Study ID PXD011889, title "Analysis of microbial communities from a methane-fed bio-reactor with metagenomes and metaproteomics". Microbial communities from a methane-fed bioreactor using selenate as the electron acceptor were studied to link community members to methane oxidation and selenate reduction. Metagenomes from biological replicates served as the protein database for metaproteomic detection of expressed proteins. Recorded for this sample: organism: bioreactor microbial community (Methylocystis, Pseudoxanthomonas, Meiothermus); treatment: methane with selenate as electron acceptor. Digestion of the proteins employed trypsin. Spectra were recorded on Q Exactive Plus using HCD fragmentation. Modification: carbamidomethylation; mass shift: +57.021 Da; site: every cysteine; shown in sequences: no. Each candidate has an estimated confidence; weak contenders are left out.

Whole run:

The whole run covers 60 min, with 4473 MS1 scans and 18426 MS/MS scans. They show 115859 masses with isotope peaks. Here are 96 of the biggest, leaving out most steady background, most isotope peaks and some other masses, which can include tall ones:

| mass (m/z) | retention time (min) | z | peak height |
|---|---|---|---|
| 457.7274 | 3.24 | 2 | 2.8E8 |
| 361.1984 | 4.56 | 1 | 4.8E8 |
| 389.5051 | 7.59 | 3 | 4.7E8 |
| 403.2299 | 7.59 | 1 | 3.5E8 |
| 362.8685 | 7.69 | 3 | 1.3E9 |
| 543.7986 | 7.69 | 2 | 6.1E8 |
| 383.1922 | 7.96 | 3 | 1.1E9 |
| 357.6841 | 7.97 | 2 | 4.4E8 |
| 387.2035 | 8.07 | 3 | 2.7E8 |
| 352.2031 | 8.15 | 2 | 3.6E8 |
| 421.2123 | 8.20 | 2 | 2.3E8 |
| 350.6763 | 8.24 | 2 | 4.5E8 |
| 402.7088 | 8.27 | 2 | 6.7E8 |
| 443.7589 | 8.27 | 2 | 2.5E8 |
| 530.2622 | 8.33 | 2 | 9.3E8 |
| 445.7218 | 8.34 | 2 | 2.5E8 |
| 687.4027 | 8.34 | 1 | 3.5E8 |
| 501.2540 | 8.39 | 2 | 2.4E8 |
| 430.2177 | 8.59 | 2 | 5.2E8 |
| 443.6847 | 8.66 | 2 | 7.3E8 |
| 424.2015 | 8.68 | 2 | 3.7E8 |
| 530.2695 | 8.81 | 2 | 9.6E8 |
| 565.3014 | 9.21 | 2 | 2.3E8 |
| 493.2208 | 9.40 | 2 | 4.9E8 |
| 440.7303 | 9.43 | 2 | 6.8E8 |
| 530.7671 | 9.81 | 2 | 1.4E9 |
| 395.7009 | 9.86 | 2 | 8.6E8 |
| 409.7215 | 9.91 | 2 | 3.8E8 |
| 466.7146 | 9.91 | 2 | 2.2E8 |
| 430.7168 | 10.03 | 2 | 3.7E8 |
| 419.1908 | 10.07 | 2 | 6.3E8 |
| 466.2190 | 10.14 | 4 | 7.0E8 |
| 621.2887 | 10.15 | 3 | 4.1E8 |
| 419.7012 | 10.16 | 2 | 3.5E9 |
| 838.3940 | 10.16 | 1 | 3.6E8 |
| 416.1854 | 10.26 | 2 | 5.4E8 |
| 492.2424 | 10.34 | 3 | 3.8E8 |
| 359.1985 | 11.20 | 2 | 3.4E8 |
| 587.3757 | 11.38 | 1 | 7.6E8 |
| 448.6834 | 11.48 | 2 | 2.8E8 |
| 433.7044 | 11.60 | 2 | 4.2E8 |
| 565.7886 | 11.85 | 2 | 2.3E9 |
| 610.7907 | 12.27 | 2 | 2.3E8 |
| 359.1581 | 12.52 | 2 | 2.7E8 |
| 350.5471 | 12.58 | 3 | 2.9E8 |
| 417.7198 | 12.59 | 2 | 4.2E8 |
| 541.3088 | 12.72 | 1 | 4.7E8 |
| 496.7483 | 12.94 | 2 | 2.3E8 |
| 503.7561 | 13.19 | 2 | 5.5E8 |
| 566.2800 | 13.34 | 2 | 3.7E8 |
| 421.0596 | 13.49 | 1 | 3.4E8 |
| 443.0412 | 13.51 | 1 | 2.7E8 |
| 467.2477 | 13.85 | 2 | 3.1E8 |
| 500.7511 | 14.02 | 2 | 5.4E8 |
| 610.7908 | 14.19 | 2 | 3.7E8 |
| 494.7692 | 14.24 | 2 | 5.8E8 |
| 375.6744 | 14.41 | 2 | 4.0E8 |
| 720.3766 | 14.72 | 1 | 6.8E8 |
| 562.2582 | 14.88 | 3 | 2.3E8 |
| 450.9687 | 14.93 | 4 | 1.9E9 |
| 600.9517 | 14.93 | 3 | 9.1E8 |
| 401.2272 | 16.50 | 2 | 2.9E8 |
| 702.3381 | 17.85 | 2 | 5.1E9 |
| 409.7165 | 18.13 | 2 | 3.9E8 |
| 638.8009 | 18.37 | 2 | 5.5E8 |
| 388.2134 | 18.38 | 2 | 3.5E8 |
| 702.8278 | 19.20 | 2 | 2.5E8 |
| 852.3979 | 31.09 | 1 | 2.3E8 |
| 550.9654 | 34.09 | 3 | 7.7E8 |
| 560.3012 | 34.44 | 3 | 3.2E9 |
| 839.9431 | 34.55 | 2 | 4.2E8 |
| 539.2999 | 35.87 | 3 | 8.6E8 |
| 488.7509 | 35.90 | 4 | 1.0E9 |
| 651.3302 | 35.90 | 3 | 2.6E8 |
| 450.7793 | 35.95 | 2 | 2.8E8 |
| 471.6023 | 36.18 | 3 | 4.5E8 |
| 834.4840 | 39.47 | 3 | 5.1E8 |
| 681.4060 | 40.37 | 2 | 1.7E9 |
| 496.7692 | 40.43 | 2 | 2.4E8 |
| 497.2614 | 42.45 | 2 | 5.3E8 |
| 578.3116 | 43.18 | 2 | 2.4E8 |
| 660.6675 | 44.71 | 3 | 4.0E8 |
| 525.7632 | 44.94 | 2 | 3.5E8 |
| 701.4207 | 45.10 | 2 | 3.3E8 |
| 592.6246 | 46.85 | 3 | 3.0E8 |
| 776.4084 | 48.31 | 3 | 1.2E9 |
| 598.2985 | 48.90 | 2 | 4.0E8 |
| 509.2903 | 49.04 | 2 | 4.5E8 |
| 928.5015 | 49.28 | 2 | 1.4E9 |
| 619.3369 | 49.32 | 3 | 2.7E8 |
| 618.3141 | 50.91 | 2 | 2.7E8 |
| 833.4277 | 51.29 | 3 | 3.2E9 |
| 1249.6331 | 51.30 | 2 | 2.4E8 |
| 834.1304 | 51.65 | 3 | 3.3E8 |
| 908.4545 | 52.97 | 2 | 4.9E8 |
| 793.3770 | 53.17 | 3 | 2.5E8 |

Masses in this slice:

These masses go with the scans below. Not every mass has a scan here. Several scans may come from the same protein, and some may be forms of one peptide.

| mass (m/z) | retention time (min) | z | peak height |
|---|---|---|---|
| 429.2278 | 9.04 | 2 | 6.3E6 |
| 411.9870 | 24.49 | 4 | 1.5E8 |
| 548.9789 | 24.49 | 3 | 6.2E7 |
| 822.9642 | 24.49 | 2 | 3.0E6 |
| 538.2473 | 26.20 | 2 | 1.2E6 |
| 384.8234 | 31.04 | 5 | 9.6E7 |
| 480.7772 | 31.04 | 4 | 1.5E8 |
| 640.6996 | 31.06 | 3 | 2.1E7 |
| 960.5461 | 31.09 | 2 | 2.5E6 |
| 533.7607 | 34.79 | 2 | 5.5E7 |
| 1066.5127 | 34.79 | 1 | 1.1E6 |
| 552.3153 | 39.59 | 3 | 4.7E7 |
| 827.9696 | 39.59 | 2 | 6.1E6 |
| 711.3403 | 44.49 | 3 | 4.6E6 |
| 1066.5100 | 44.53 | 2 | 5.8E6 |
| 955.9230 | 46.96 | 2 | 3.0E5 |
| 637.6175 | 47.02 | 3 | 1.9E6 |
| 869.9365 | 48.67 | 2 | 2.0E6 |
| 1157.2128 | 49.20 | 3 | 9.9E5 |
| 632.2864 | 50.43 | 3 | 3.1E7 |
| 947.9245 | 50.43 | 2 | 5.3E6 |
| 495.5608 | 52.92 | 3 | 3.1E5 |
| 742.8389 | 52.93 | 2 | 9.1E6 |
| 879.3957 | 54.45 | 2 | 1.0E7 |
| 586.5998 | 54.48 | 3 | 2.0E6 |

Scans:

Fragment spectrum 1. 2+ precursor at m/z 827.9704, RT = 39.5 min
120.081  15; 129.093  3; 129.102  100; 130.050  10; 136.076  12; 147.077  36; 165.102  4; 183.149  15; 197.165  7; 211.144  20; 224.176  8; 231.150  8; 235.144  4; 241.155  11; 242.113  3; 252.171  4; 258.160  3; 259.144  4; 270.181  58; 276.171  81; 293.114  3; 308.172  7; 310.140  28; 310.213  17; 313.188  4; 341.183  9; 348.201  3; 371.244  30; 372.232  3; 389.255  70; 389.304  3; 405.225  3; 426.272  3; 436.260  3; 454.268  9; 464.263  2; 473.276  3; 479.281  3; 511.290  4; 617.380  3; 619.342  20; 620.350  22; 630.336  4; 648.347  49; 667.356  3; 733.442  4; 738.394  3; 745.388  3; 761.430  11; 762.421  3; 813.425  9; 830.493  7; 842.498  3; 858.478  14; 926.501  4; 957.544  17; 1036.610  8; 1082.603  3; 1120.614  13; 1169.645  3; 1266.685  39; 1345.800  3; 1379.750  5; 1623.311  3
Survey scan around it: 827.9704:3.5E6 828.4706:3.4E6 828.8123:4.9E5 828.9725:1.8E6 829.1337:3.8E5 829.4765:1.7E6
Suggested sequence: FKLPSGVIGHPIVYQ
Match confidence: 99%
Matched peaks: 147.077 is y1+, 310.140 is y2+, 619.342 is y5+, 813.425 is y7+, 926.501 is y8+, 1082.603 is y10+, 1169.645 is y11+, 1266.685 is y12+, 276.171 is b2+, 389.255 is b3+, 1345.800 is b13+, 130.050 is y1-NH3+, 293.114 is y2-NH3+, 258.160 is b2-H2O+, 259.144 is b2-NH3+, 371.244 is b3-H2O+, 372.232 is b3-NH3+, 183.149 is internal LP-CO, 211.144 is internal LP, 242.113 is internal PSG, 270.181 is internal GVI, 308.172 is internal IGH, 310.213 is internal PIV, 341.183 is internal PSGV, 348.201 is internal HPI, 405.225 is internal IGHP, 426.272 is internal KLPS, 454.268 is internal PSGVI, 473.276 is internal PIVY, 511.290 is internal PSGVIG, 120.081 is immonium F, 136.076 is immonium Y

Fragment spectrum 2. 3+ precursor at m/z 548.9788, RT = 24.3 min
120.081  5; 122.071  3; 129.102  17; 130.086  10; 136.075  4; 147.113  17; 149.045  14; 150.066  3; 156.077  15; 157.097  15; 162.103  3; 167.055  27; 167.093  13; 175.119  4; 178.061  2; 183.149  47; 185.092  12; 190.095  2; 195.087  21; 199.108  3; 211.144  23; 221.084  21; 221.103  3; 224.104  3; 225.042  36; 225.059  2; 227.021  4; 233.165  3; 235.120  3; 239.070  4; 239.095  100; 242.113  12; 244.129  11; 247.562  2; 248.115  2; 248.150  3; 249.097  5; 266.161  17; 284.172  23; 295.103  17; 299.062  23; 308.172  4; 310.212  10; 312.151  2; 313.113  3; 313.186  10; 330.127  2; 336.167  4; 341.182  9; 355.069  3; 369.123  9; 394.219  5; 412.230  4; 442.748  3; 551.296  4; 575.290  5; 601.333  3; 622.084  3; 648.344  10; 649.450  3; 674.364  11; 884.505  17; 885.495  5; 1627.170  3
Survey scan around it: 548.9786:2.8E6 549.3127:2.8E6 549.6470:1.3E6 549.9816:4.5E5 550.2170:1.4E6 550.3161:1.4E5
Suggested sequence: LPSGVIGHPIVYQHK
Match confidence: 99%
Matched peaks: 147.113 is y1+, 284.172 is y2+, 412.230 is y3+, 575.290 is y4+, 674.364 is y5+, 394.219 is y6++, 884.505 is y7+, 442.748 is y7++, 211.144 is b2+, 129.102 is y1-H2O+, 130.086 is y1-NH3+, 266.161 is y2-H2O+, 183.149 is a2+, 224.104 is internal PSG-H2O, 242.113 is internal PSG, 244.129 is internal SGV, 308.172 is internal IGH, 310.212 is internal PIV, 341.182 is internal PSGV, 601.333 is internal PIVYQ, 136.075 is immonium Y

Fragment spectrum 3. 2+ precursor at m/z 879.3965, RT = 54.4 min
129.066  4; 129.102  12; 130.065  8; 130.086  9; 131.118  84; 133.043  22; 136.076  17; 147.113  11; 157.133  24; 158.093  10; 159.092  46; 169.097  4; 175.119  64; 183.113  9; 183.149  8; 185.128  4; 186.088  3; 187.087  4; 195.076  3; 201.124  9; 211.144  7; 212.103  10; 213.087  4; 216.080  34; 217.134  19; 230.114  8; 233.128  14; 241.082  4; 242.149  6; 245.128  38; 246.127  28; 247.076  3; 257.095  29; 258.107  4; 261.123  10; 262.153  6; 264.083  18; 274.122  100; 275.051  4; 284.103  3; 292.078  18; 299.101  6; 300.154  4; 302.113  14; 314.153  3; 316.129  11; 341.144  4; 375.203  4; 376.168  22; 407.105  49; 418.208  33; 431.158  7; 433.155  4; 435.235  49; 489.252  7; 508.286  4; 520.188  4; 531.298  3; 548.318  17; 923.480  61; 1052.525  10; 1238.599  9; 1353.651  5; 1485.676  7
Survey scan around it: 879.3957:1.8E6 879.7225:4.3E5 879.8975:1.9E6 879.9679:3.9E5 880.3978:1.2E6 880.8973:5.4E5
Suggested sequence: ICMDWEPFMLPYR
Match confidence: 99%
Matched peaks: 175.119 is y1+, 435.235 is y3+, 548.318 is y4+, 923.480 is y7+, 1052.525 is y8+, 1238.599 is y9+, 274.122 is b2+, 520.188 is b4+, 158.093 is y1-NH3+, 418.208 is y3-NH3+, 246.127 is a2+, 183.149 is internal LP-CO, 211.144 is internal LP, 217.134 is internal PF-CO, 233.128 is internal PY-CO, 245.128 is internal PF, 247.076 is internal MD, 261.123 is internal PY, 264.083 is internal CM-CO, 292.078 is internal CM, 302.113 is internal DW, 316.129 is internal WE, 376.168 is internal PFM, 407.105 is internal CMD, 431.158 is internal DWE, 433.155 is internal MDW, 489.252 is internal PFML, 133.043 is immonium C(cam), 136.076 is immonium Y, 159.092 is immonium W

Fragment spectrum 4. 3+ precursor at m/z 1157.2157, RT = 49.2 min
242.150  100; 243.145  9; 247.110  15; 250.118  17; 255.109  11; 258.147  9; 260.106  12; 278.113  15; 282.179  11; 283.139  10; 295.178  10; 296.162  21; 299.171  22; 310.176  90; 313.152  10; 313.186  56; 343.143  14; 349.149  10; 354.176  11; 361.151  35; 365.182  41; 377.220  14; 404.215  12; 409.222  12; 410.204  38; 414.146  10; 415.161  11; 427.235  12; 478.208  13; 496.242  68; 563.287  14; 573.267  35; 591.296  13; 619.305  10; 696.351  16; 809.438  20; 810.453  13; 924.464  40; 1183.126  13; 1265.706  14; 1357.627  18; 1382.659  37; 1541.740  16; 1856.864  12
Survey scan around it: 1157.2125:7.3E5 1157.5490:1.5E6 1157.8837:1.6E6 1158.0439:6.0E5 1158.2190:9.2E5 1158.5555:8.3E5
Suggested sequence: unknown

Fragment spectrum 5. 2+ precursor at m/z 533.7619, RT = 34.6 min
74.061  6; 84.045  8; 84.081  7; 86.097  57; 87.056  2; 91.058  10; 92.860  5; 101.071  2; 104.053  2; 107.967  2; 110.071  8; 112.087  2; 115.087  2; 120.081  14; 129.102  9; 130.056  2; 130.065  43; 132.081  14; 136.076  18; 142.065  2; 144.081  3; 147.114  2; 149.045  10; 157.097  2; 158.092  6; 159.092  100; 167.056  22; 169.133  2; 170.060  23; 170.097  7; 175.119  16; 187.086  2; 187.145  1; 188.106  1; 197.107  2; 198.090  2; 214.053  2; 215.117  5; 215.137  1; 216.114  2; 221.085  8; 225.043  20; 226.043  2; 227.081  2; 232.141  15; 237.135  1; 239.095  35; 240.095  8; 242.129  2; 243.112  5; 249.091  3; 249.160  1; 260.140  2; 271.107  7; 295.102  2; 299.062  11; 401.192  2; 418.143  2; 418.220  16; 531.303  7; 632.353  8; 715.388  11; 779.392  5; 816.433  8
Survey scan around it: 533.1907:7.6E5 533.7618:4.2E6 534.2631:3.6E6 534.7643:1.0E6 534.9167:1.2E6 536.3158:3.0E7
Suggested sequence: WTM(ox)TIWGR
Match confidence: 99%
Matched peaks: 175.119 is y1+, 232.141 is y2+, 418.220 is y3+, 531.303 is y4+, 632.353 is y5+, 779.392 is y6+, 158.092 is y1-NH3+, 215.117 is y2-NH3+, 401.192 is y3-NH3+, 715.388 is y6-CH4SO+, 816.433 is y7-CH4SO+, 260.140 is a2+, 74.061 is immonium T, 86.097 is immonium L/I, 104.053 is immonium M, 112.087 is immonium R-NH3, 159.092 is immonium W

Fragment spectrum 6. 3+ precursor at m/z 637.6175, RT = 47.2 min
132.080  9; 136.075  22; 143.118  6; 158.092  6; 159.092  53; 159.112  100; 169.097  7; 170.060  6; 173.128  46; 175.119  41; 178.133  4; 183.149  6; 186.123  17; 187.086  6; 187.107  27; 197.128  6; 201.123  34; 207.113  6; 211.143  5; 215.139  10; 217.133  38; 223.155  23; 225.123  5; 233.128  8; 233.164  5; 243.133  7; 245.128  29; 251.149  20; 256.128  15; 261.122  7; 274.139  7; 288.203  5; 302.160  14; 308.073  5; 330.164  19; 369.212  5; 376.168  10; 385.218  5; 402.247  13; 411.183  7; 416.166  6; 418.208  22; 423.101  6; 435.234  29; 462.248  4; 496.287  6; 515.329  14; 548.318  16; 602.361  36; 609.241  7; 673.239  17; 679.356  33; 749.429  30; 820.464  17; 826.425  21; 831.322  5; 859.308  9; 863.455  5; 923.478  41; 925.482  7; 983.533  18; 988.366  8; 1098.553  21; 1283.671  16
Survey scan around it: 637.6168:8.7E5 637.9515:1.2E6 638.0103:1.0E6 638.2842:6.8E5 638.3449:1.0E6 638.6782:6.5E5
Against scan 3, this peptide measures about 153.05 Da heavier. Shared peaks include that scan's y1+, y3+, y4+ and y7+. Shifted by that mass: that scan's b4+ to 673.239 (b5+ here).
Suggested sequence: HICM(ox)DWEPFMLPYR
Match confidence: 99%
Matched peaks: 175.119 is y1+, 435.234 is y3+, 548.318 is y4+, 679.356 is y5+, 826.425 is y6+, 923.478 is y7+, 462.248 is y7++, 251.149 is b2+, 411.183 is b3+, 673.239 is b5+, 988.366 is b7+, 158.092 is y1-NH3+, 418.208 is y3-NH3+, 609.241 is b5-CH4SO+, 223.155 is a2+, 376.168 is internal PFM, 423.101 is internal CM(ox)D, 136.075 is immonium Y, 159.092 is immonium W

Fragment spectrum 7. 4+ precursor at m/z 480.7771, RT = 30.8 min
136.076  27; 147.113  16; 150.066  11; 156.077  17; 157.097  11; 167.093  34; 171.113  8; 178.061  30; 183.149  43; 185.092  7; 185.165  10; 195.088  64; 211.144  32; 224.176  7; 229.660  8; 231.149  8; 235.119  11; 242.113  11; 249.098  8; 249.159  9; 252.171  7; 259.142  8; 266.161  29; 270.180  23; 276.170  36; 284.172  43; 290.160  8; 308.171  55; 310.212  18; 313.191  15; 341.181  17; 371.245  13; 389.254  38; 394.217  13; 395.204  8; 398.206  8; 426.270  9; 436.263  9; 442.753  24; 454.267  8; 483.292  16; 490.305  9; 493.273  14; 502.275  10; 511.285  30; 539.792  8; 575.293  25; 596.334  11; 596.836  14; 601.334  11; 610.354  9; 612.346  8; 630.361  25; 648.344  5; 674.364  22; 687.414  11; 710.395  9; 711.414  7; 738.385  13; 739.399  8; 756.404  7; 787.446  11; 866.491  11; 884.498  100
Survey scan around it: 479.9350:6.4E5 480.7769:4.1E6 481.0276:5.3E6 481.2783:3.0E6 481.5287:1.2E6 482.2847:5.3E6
Against scan 1, this peptide measures about 265.15 Da heavier. Recurring here: scan 1's b2+ and b3+. Moved by the same mass: that scan's y2+ to 575.293 (y4+ here), y5+ to 884.498 (y7+ here).
Suggested sequence: FKLPSGVIGHPIVYQHK
Match confidence: 99%
Matched peaks: 147.113 is y1+, 284.172 is y2+, 575.293 is y4+, 674.364 is y5+, 787.446 is y6+, 884.498 is y7+, 442.753 is y7++, 511.285 is y8++, 539.792 is y9++, 596.334 is y10++, 276.170 is b2+, 389.254 is b3+, 630.361 is b6+, 266.161 is y2-H2O+, 394.217 is y3-H2O+, 395.204 is y3-NH3+, 259.142 is b2-NH3+, 371.245 is b3-H2O+, 612.346 is b6-H2O+, 711.414 is b7-H2O+, 242.113 is internal PSG, 270.180 is internal GVI, 308.171 is internal IGH, 310.212 is internal PIV, 341.181 is internal PSGV, 426.270 is internal KLPS, 454.267 is internal PSGVI, 601.334 is internal PIVYQ, 136.076 is immonium Y, 596.836 is y10++ isotope

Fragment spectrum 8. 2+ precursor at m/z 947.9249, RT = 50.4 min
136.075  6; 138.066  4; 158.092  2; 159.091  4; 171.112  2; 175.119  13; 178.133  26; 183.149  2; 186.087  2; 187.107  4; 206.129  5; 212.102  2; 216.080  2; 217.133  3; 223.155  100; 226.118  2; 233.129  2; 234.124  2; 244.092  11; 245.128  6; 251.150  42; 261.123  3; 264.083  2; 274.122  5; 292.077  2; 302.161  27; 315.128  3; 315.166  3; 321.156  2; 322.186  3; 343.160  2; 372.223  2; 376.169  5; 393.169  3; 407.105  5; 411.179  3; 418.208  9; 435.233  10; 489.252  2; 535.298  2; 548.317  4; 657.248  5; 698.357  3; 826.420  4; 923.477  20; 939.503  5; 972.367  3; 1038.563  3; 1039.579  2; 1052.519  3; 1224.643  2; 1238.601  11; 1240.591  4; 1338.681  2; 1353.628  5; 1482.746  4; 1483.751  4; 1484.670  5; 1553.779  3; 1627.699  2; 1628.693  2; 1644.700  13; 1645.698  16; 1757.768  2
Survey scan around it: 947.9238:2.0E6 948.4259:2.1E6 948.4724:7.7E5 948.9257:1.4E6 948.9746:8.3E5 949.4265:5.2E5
Compared with scan 6, the neutral mass is about 16.00 Da lighter. Shared peaks include scan 6's b2+, b3+, y1+, y3+, y4+, y6+ and y7+. Shifted by that mass: that scan's b5+ to 657.248, b7+ to 972.367.
Suggested sequence: HICMDWEPFMLPYR
Match confidence: 99%
Matched peaks: 175.119 is y1+, 435.233 is y3+, 548.317 is y4+, 826.420 is y6+, 923.477 is y7+, 1052.519 is y8+, 1238.601 is y9+, 1353.628 is y10+, 1484.670 is y11+, 1644.700 is y12+, 1757.768 is y13+, 251.150 is b2+, 411.179 is b3+, 657.248 is b5+, 972.367 is b7+, 158.092 is y1-NH3+, 321.156 is y2-NH3+, 418.208 is y3-NH3+, 393.169 is b3-H2O+, 223.155 is a2+, 217.133 is internal PF-CO, 233.129 is internal PY-CO, 245.128 is internal PF, 261.123 is internal PY, 264.083 is internal CM-CO, 274.122 is internal IC, 292.077 is internal CM, 376.169 is internal PFM, 407.105 is internal CMD, 489.252 is internal PFML, 136.075 is immonium Y, 159.091 is immonium W, 1645.698 is y12+ isotope

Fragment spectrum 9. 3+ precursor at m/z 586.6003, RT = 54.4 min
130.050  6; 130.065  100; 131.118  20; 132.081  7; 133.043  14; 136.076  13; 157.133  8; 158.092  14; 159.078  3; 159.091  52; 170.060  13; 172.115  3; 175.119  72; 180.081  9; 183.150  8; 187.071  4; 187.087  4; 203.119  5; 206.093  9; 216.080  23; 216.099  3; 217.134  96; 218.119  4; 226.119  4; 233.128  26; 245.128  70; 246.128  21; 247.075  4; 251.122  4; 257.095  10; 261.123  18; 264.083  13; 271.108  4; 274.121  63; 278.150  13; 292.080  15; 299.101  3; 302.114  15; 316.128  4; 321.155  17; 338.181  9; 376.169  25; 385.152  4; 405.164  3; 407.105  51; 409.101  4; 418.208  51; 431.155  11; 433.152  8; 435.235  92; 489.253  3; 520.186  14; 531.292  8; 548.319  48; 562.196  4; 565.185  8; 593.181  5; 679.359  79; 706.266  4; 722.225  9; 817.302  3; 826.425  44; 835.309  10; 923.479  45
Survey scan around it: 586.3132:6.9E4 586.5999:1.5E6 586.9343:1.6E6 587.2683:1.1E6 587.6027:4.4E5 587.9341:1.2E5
Same neutral mass as scan 3, in a different charge state and at about the same time. Shared peaks include that scan's b2+, b4+, y1+, y3+, y4+ and y7+.
Suggested sequence: ICMDWEPFMLPYR
Match confidence: 99%
Matched peaks: 175.119 is y1+, 338.181 is y2+, 435.235 is y3+, 218.119 is y3++, 548.319 is y4+, 679.359 is y5+, 826.425 is y6+, 923.479 is y7+, 274.121 is b2+, 405.164 is b3+, 520.186 is b4+, 706.266 is b5+, 835.309 is b6+, 158.092 is y1-NH3+, 321.155 is y2-NH3+, 418.208 is y3-NH3+, 531.292 is y4-NH3+, 817.302 is b6-H2O+, 246.128 is a2+, 217.134 is internal PF-CO, 233.128 is internal PY-CO, 245.128 is internal PF, 247.075 is internal MD, 261.123 is internal PY, 264.083 is internal CM-CO, 292.080 is internal CM, 302.114 is internal DW, 316.128 is internal WE, 376.169 is internal PFM, 407.105 is internal CMD, 431.155 is internal DWE, 433.152 is internal MDW, 489.253 is internal PFML, 562.196 is internal MDWE, 593.181 is internal CMDW, 133.043 is immonium C(cam), 136.076 is immonium Y, 159.091 is immonium W

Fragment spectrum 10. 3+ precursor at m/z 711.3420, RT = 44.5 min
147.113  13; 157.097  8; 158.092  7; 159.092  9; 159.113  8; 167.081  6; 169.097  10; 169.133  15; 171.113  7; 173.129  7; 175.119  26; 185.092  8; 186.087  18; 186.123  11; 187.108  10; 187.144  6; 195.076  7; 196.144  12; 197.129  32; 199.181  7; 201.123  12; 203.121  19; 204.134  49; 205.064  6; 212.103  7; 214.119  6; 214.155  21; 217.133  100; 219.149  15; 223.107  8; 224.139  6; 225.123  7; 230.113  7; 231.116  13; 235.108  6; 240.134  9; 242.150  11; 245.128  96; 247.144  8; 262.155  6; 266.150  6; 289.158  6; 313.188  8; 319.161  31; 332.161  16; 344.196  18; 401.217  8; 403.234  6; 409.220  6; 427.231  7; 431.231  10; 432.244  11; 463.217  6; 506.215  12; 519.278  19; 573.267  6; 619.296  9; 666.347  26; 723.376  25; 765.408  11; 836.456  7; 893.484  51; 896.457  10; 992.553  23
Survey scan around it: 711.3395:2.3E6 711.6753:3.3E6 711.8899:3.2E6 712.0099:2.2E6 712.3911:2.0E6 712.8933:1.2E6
Suggested sequence: QLANYTQM(ox)GGGVMVFSLDGK
Match confidence: 95%
Matched peaks: 147.113 is y1+, 204.134 is y2+, 319.161 is y3+, 432.244 is y4+, 519.278 is y5+, 666.347 is y6+, 765.408 is y7+, 896.457 is y8+, 242.150 is b2+, 313.188 is b3+, 427.231 is b4+, 186.123 is y2-H2O+, 187.108 is y2-NH3+, 224.139 is b2-H2O+, 225.123 is b2-NH3+, 409.220 is b4-H2O+, 573.267 is b5-NH3+, 214.155 is a2+, 214.119 is internal GGV, 463.217 is internal FSLD

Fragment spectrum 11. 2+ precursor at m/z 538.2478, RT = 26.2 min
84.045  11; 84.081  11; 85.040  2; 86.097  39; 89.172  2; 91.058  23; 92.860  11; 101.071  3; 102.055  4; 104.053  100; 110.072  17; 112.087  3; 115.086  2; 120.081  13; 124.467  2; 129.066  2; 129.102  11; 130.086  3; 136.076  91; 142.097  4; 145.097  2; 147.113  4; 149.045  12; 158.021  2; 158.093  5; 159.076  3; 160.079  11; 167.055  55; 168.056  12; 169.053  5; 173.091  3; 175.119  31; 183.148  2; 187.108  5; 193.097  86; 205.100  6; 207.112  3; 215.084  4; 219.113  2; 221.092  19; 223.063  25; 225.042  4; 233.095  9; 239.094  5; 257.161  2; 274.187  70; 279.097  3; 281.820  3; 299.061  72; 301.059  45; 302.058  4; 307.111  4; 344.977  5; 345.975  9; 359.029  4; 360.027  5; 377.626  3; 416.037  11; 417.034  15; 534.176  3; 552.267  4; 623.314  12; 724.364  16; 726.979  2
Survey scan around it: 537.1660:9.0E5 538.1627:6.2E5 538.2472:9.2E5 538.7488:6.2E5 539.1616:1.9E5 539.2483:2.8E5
Suggested sequence: GYMTAYDVR
Match confidence: 98%
Matched peaks: 175.119 is y1+, 274.187 is y2+, 623.314 is y5+, 724.364 is y6+, 221.092 is b2+, 158.093 is y1-NH3+, 257.161 is y2-NH3+, 193.097 is a2+, 145.097 is internal TA-CO, 173.091 is internal TA, 205.100 is internal MT-CO, 215.084 is internal MT-H2O, 233.095 is internal MT, 279.097 is internal YD, 104.053 is immonium M, 112.087 is immonium R-NH3, 136.076 is immonium Y

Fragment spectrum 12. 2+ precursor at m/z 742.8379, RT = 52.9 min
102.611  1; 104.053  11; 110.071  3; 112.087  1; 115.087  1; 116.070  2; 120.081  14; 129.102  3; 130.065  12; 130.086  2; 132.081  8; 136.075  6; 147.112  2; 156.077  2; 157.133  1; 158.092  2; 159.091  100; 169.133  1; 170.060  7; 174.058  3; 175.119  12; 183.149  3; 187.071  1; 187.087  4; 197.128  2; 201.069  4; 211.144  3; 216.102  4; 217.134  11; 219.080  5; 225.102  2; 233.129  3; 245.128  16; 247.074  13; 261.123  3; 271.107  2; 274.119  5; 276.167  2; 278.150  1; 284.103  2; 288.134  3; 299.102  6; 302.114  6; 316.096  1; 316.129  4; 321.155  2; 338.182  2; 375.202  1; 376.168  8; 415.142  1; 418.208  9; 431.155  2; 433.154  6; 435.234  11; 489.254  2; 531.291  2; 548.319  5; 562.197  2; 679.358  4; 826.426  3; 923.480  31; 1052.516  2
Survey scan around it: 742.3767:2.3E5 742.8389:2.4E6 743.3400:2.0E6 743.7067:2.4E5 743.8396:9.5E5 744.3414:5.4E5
Compared with scan 3, the neutral mass is about 273.12 Da lighter. Recurring here: that scan's y1+, y3+, y4+, y7+ and y8+. Shifted by that mass: that scan's b4+ to 247.074 (b2+ here).
Suggested sequence: MDWEPFMLPYR
Match confidence: 99%
Matched peaks: 175.119 is y1+, 338.182 is y2+, 435.234 is y3+, 548.319 is y4+, 679.358 is y5+, 826.426 is y6+, 923.480 is y7+, 1052.516 is y8+, 247.074 is b2+, 433.154 is b3+, 562.197 is b4+, 158.092 is y1-NH3+, 321.155 is y2-NH3+, 418.208 is y3-NH3+, 531.291 is y4-NH3+, 415.142 is b3-H2O+, 219.080 is a2+, 183.149 is internal LP-CO, 211.144 is internal LP, 217.134 is internal PF-CO, 233.129 is internal PY-CO, 245.128 is internal PF, 261.123 is internal PY, 274.119 is internal DW-CO, 288.134 is internal WE-CO, 302.114 is internal DW, 316.129 is internal WE, 376.168 is internal PFM, 431.155 is internal DWE, 489.254 is internal PFML, 104.053 is immonium M, 112.087 is immonium R-NH3, 120.081 is immonium F, 136.075 is immonium Y, 159.091 is immonium W

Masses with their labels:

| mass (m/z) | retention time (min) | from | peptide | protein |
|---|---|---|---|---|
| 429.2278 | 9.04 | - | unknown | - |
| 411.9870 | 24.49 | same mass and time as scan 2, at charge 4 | LPSGVIGHPIVYQHK | PQQ-dependent dehydrogenase, methanol/ethanol family (A0ABX6EHT5) |
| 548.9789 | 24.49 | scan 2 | LPSGVIGHPIVYQHK | PQQ-dependent dehydrogenase, methanol/ethanol family (A0ABX6EHT5) |
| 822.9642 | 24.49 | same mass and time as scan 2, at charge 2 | LPSGVIGHPIVYQHK | PQQ-dependent dehydrogenase, methanol/ethanol family (A0ABX6EHT5) |
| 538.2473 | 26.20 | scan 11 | GYMTAYDVR | PQQ-dependent dehydrogenase, methanol/ethanol family (A0ABX6EHT5) |
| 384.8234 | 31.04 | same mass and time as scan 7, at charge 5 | FKLPSGVIGHPIVYQHK | PQQ-dependent dehydrogenase, methanol/ethanol family (A0ABX6EHT5) |
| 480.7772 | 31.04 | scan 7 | FKLPSGVIGHPIVYQHK | PQQ-dependent dehydrogenase, methanol/ethanol family (A0ABX6EHT5) |
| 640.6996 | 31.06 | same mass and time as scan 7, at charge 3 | FKLPSGVIGHPIVYQHK | PQQ-dependent dehydrogenase, methanol/ethanol family (A0ABX6EHT5) |
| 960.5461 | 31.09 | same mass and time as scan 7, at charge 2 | FKLPSGVIGHPIVYQHK | PQQ-dependent dehydrogenase, methanol/ethanol family (A0ABX6EHT5) |
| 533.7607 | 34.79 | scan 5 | WTM(ox)TIWGR | PQQ-dependent dehydrogenase, methanol/ethanol family (A0ABX6EHT5) |
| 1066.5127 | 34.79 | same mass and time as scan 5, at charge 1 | WTM(ox)TIWGR | PQQ-dependent dehydrogenase, methanol/ethanol family (A0ABX6EHT5) |
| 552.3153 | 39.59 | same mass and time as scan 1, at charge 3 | FKLPSGVIGHPIVYQ | PQQ-dependent dehydrogenase, methanol/ethanol family (A0ABX6EHT5) |
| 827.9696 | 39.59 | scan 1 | FKLPSGVIGHPIVYQ | PQQ-dependent dehydrogenase, methanol/ethanol family (A0ABX6EHT5) |
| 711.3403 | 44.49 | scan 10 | QLANYTQM(ox)GGGVMVFSLDGK | PQQ-dependent dehydrogenase, methanol/ethanol family (A0ABX6EHT5) |
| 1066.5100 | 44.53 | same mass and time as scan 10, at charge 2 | QLANYTQM(ox)GGGVMVFSLDGK | PQQ-dependent dehydrogenase, methanol/ethanol family (A0ABX6EHT5) |
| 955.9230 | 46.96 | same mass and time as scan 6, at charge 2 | HICM(ox)DWEPFMLPYR | PQQ-dependent dehydrogenase, methanol/ethanol family (A0ABX6EHT5) |
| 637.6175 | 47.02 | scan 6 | HICM(ox)DWEPFMLPYR | PQQ-dependent dehydrogenase, methanol/ethanol family (A0ABX6EHT5) |
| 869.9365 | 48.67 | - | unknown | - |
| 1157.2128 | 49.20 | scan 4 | unknown | - |
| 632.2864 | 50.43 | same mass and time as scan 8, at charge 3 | HICMDWEPFMLPYR | PQQ-dependent dehydrogenase, methanol/ethanol family (A0ABX6EHT5) |
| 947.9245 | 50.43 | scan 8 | HICMDWEPFMLPYR | PQQ-dependent dehydrogenase, methanol/ethanol family (A0ABX6EHT5) |
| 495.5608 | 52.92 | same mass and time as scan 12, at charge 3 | MDWEPFMLPYR | PQQ-dependent dehydrogenase, methanol/ethanol family (A0ABX6EHT5) |
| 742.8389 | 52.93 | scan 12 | MDWEPFMLPYR | PQQ-dependent dehydrogenase, methanol/ethanol family (A0ABX6EHT5) |
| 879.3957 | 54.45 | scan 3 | ICMDWEPFMLPYR | PQQ-dependent dehydrogenase, methanol/ethanol family (A0ABX6EHT5) |
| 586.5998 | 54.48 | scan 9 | ICMDWEPFMLPYR | PQQ-dependent dehydrogenase, methanol/ethanol family (A0ABX6EHT5) |

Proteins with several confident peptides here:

- Scans 1, 2, 3, 5, 6, 7, 8, 9, 10, 11 and 12: 9 peptides of PQQ-dependent dehydrogenase, methanol/ethanol family (F7D13_08115, A0ABX6EHT5, Methylocystis rosea). These scans cover residues 209-217, 303-310, 440-453, 537-553 and 591-610 of its 624 residues.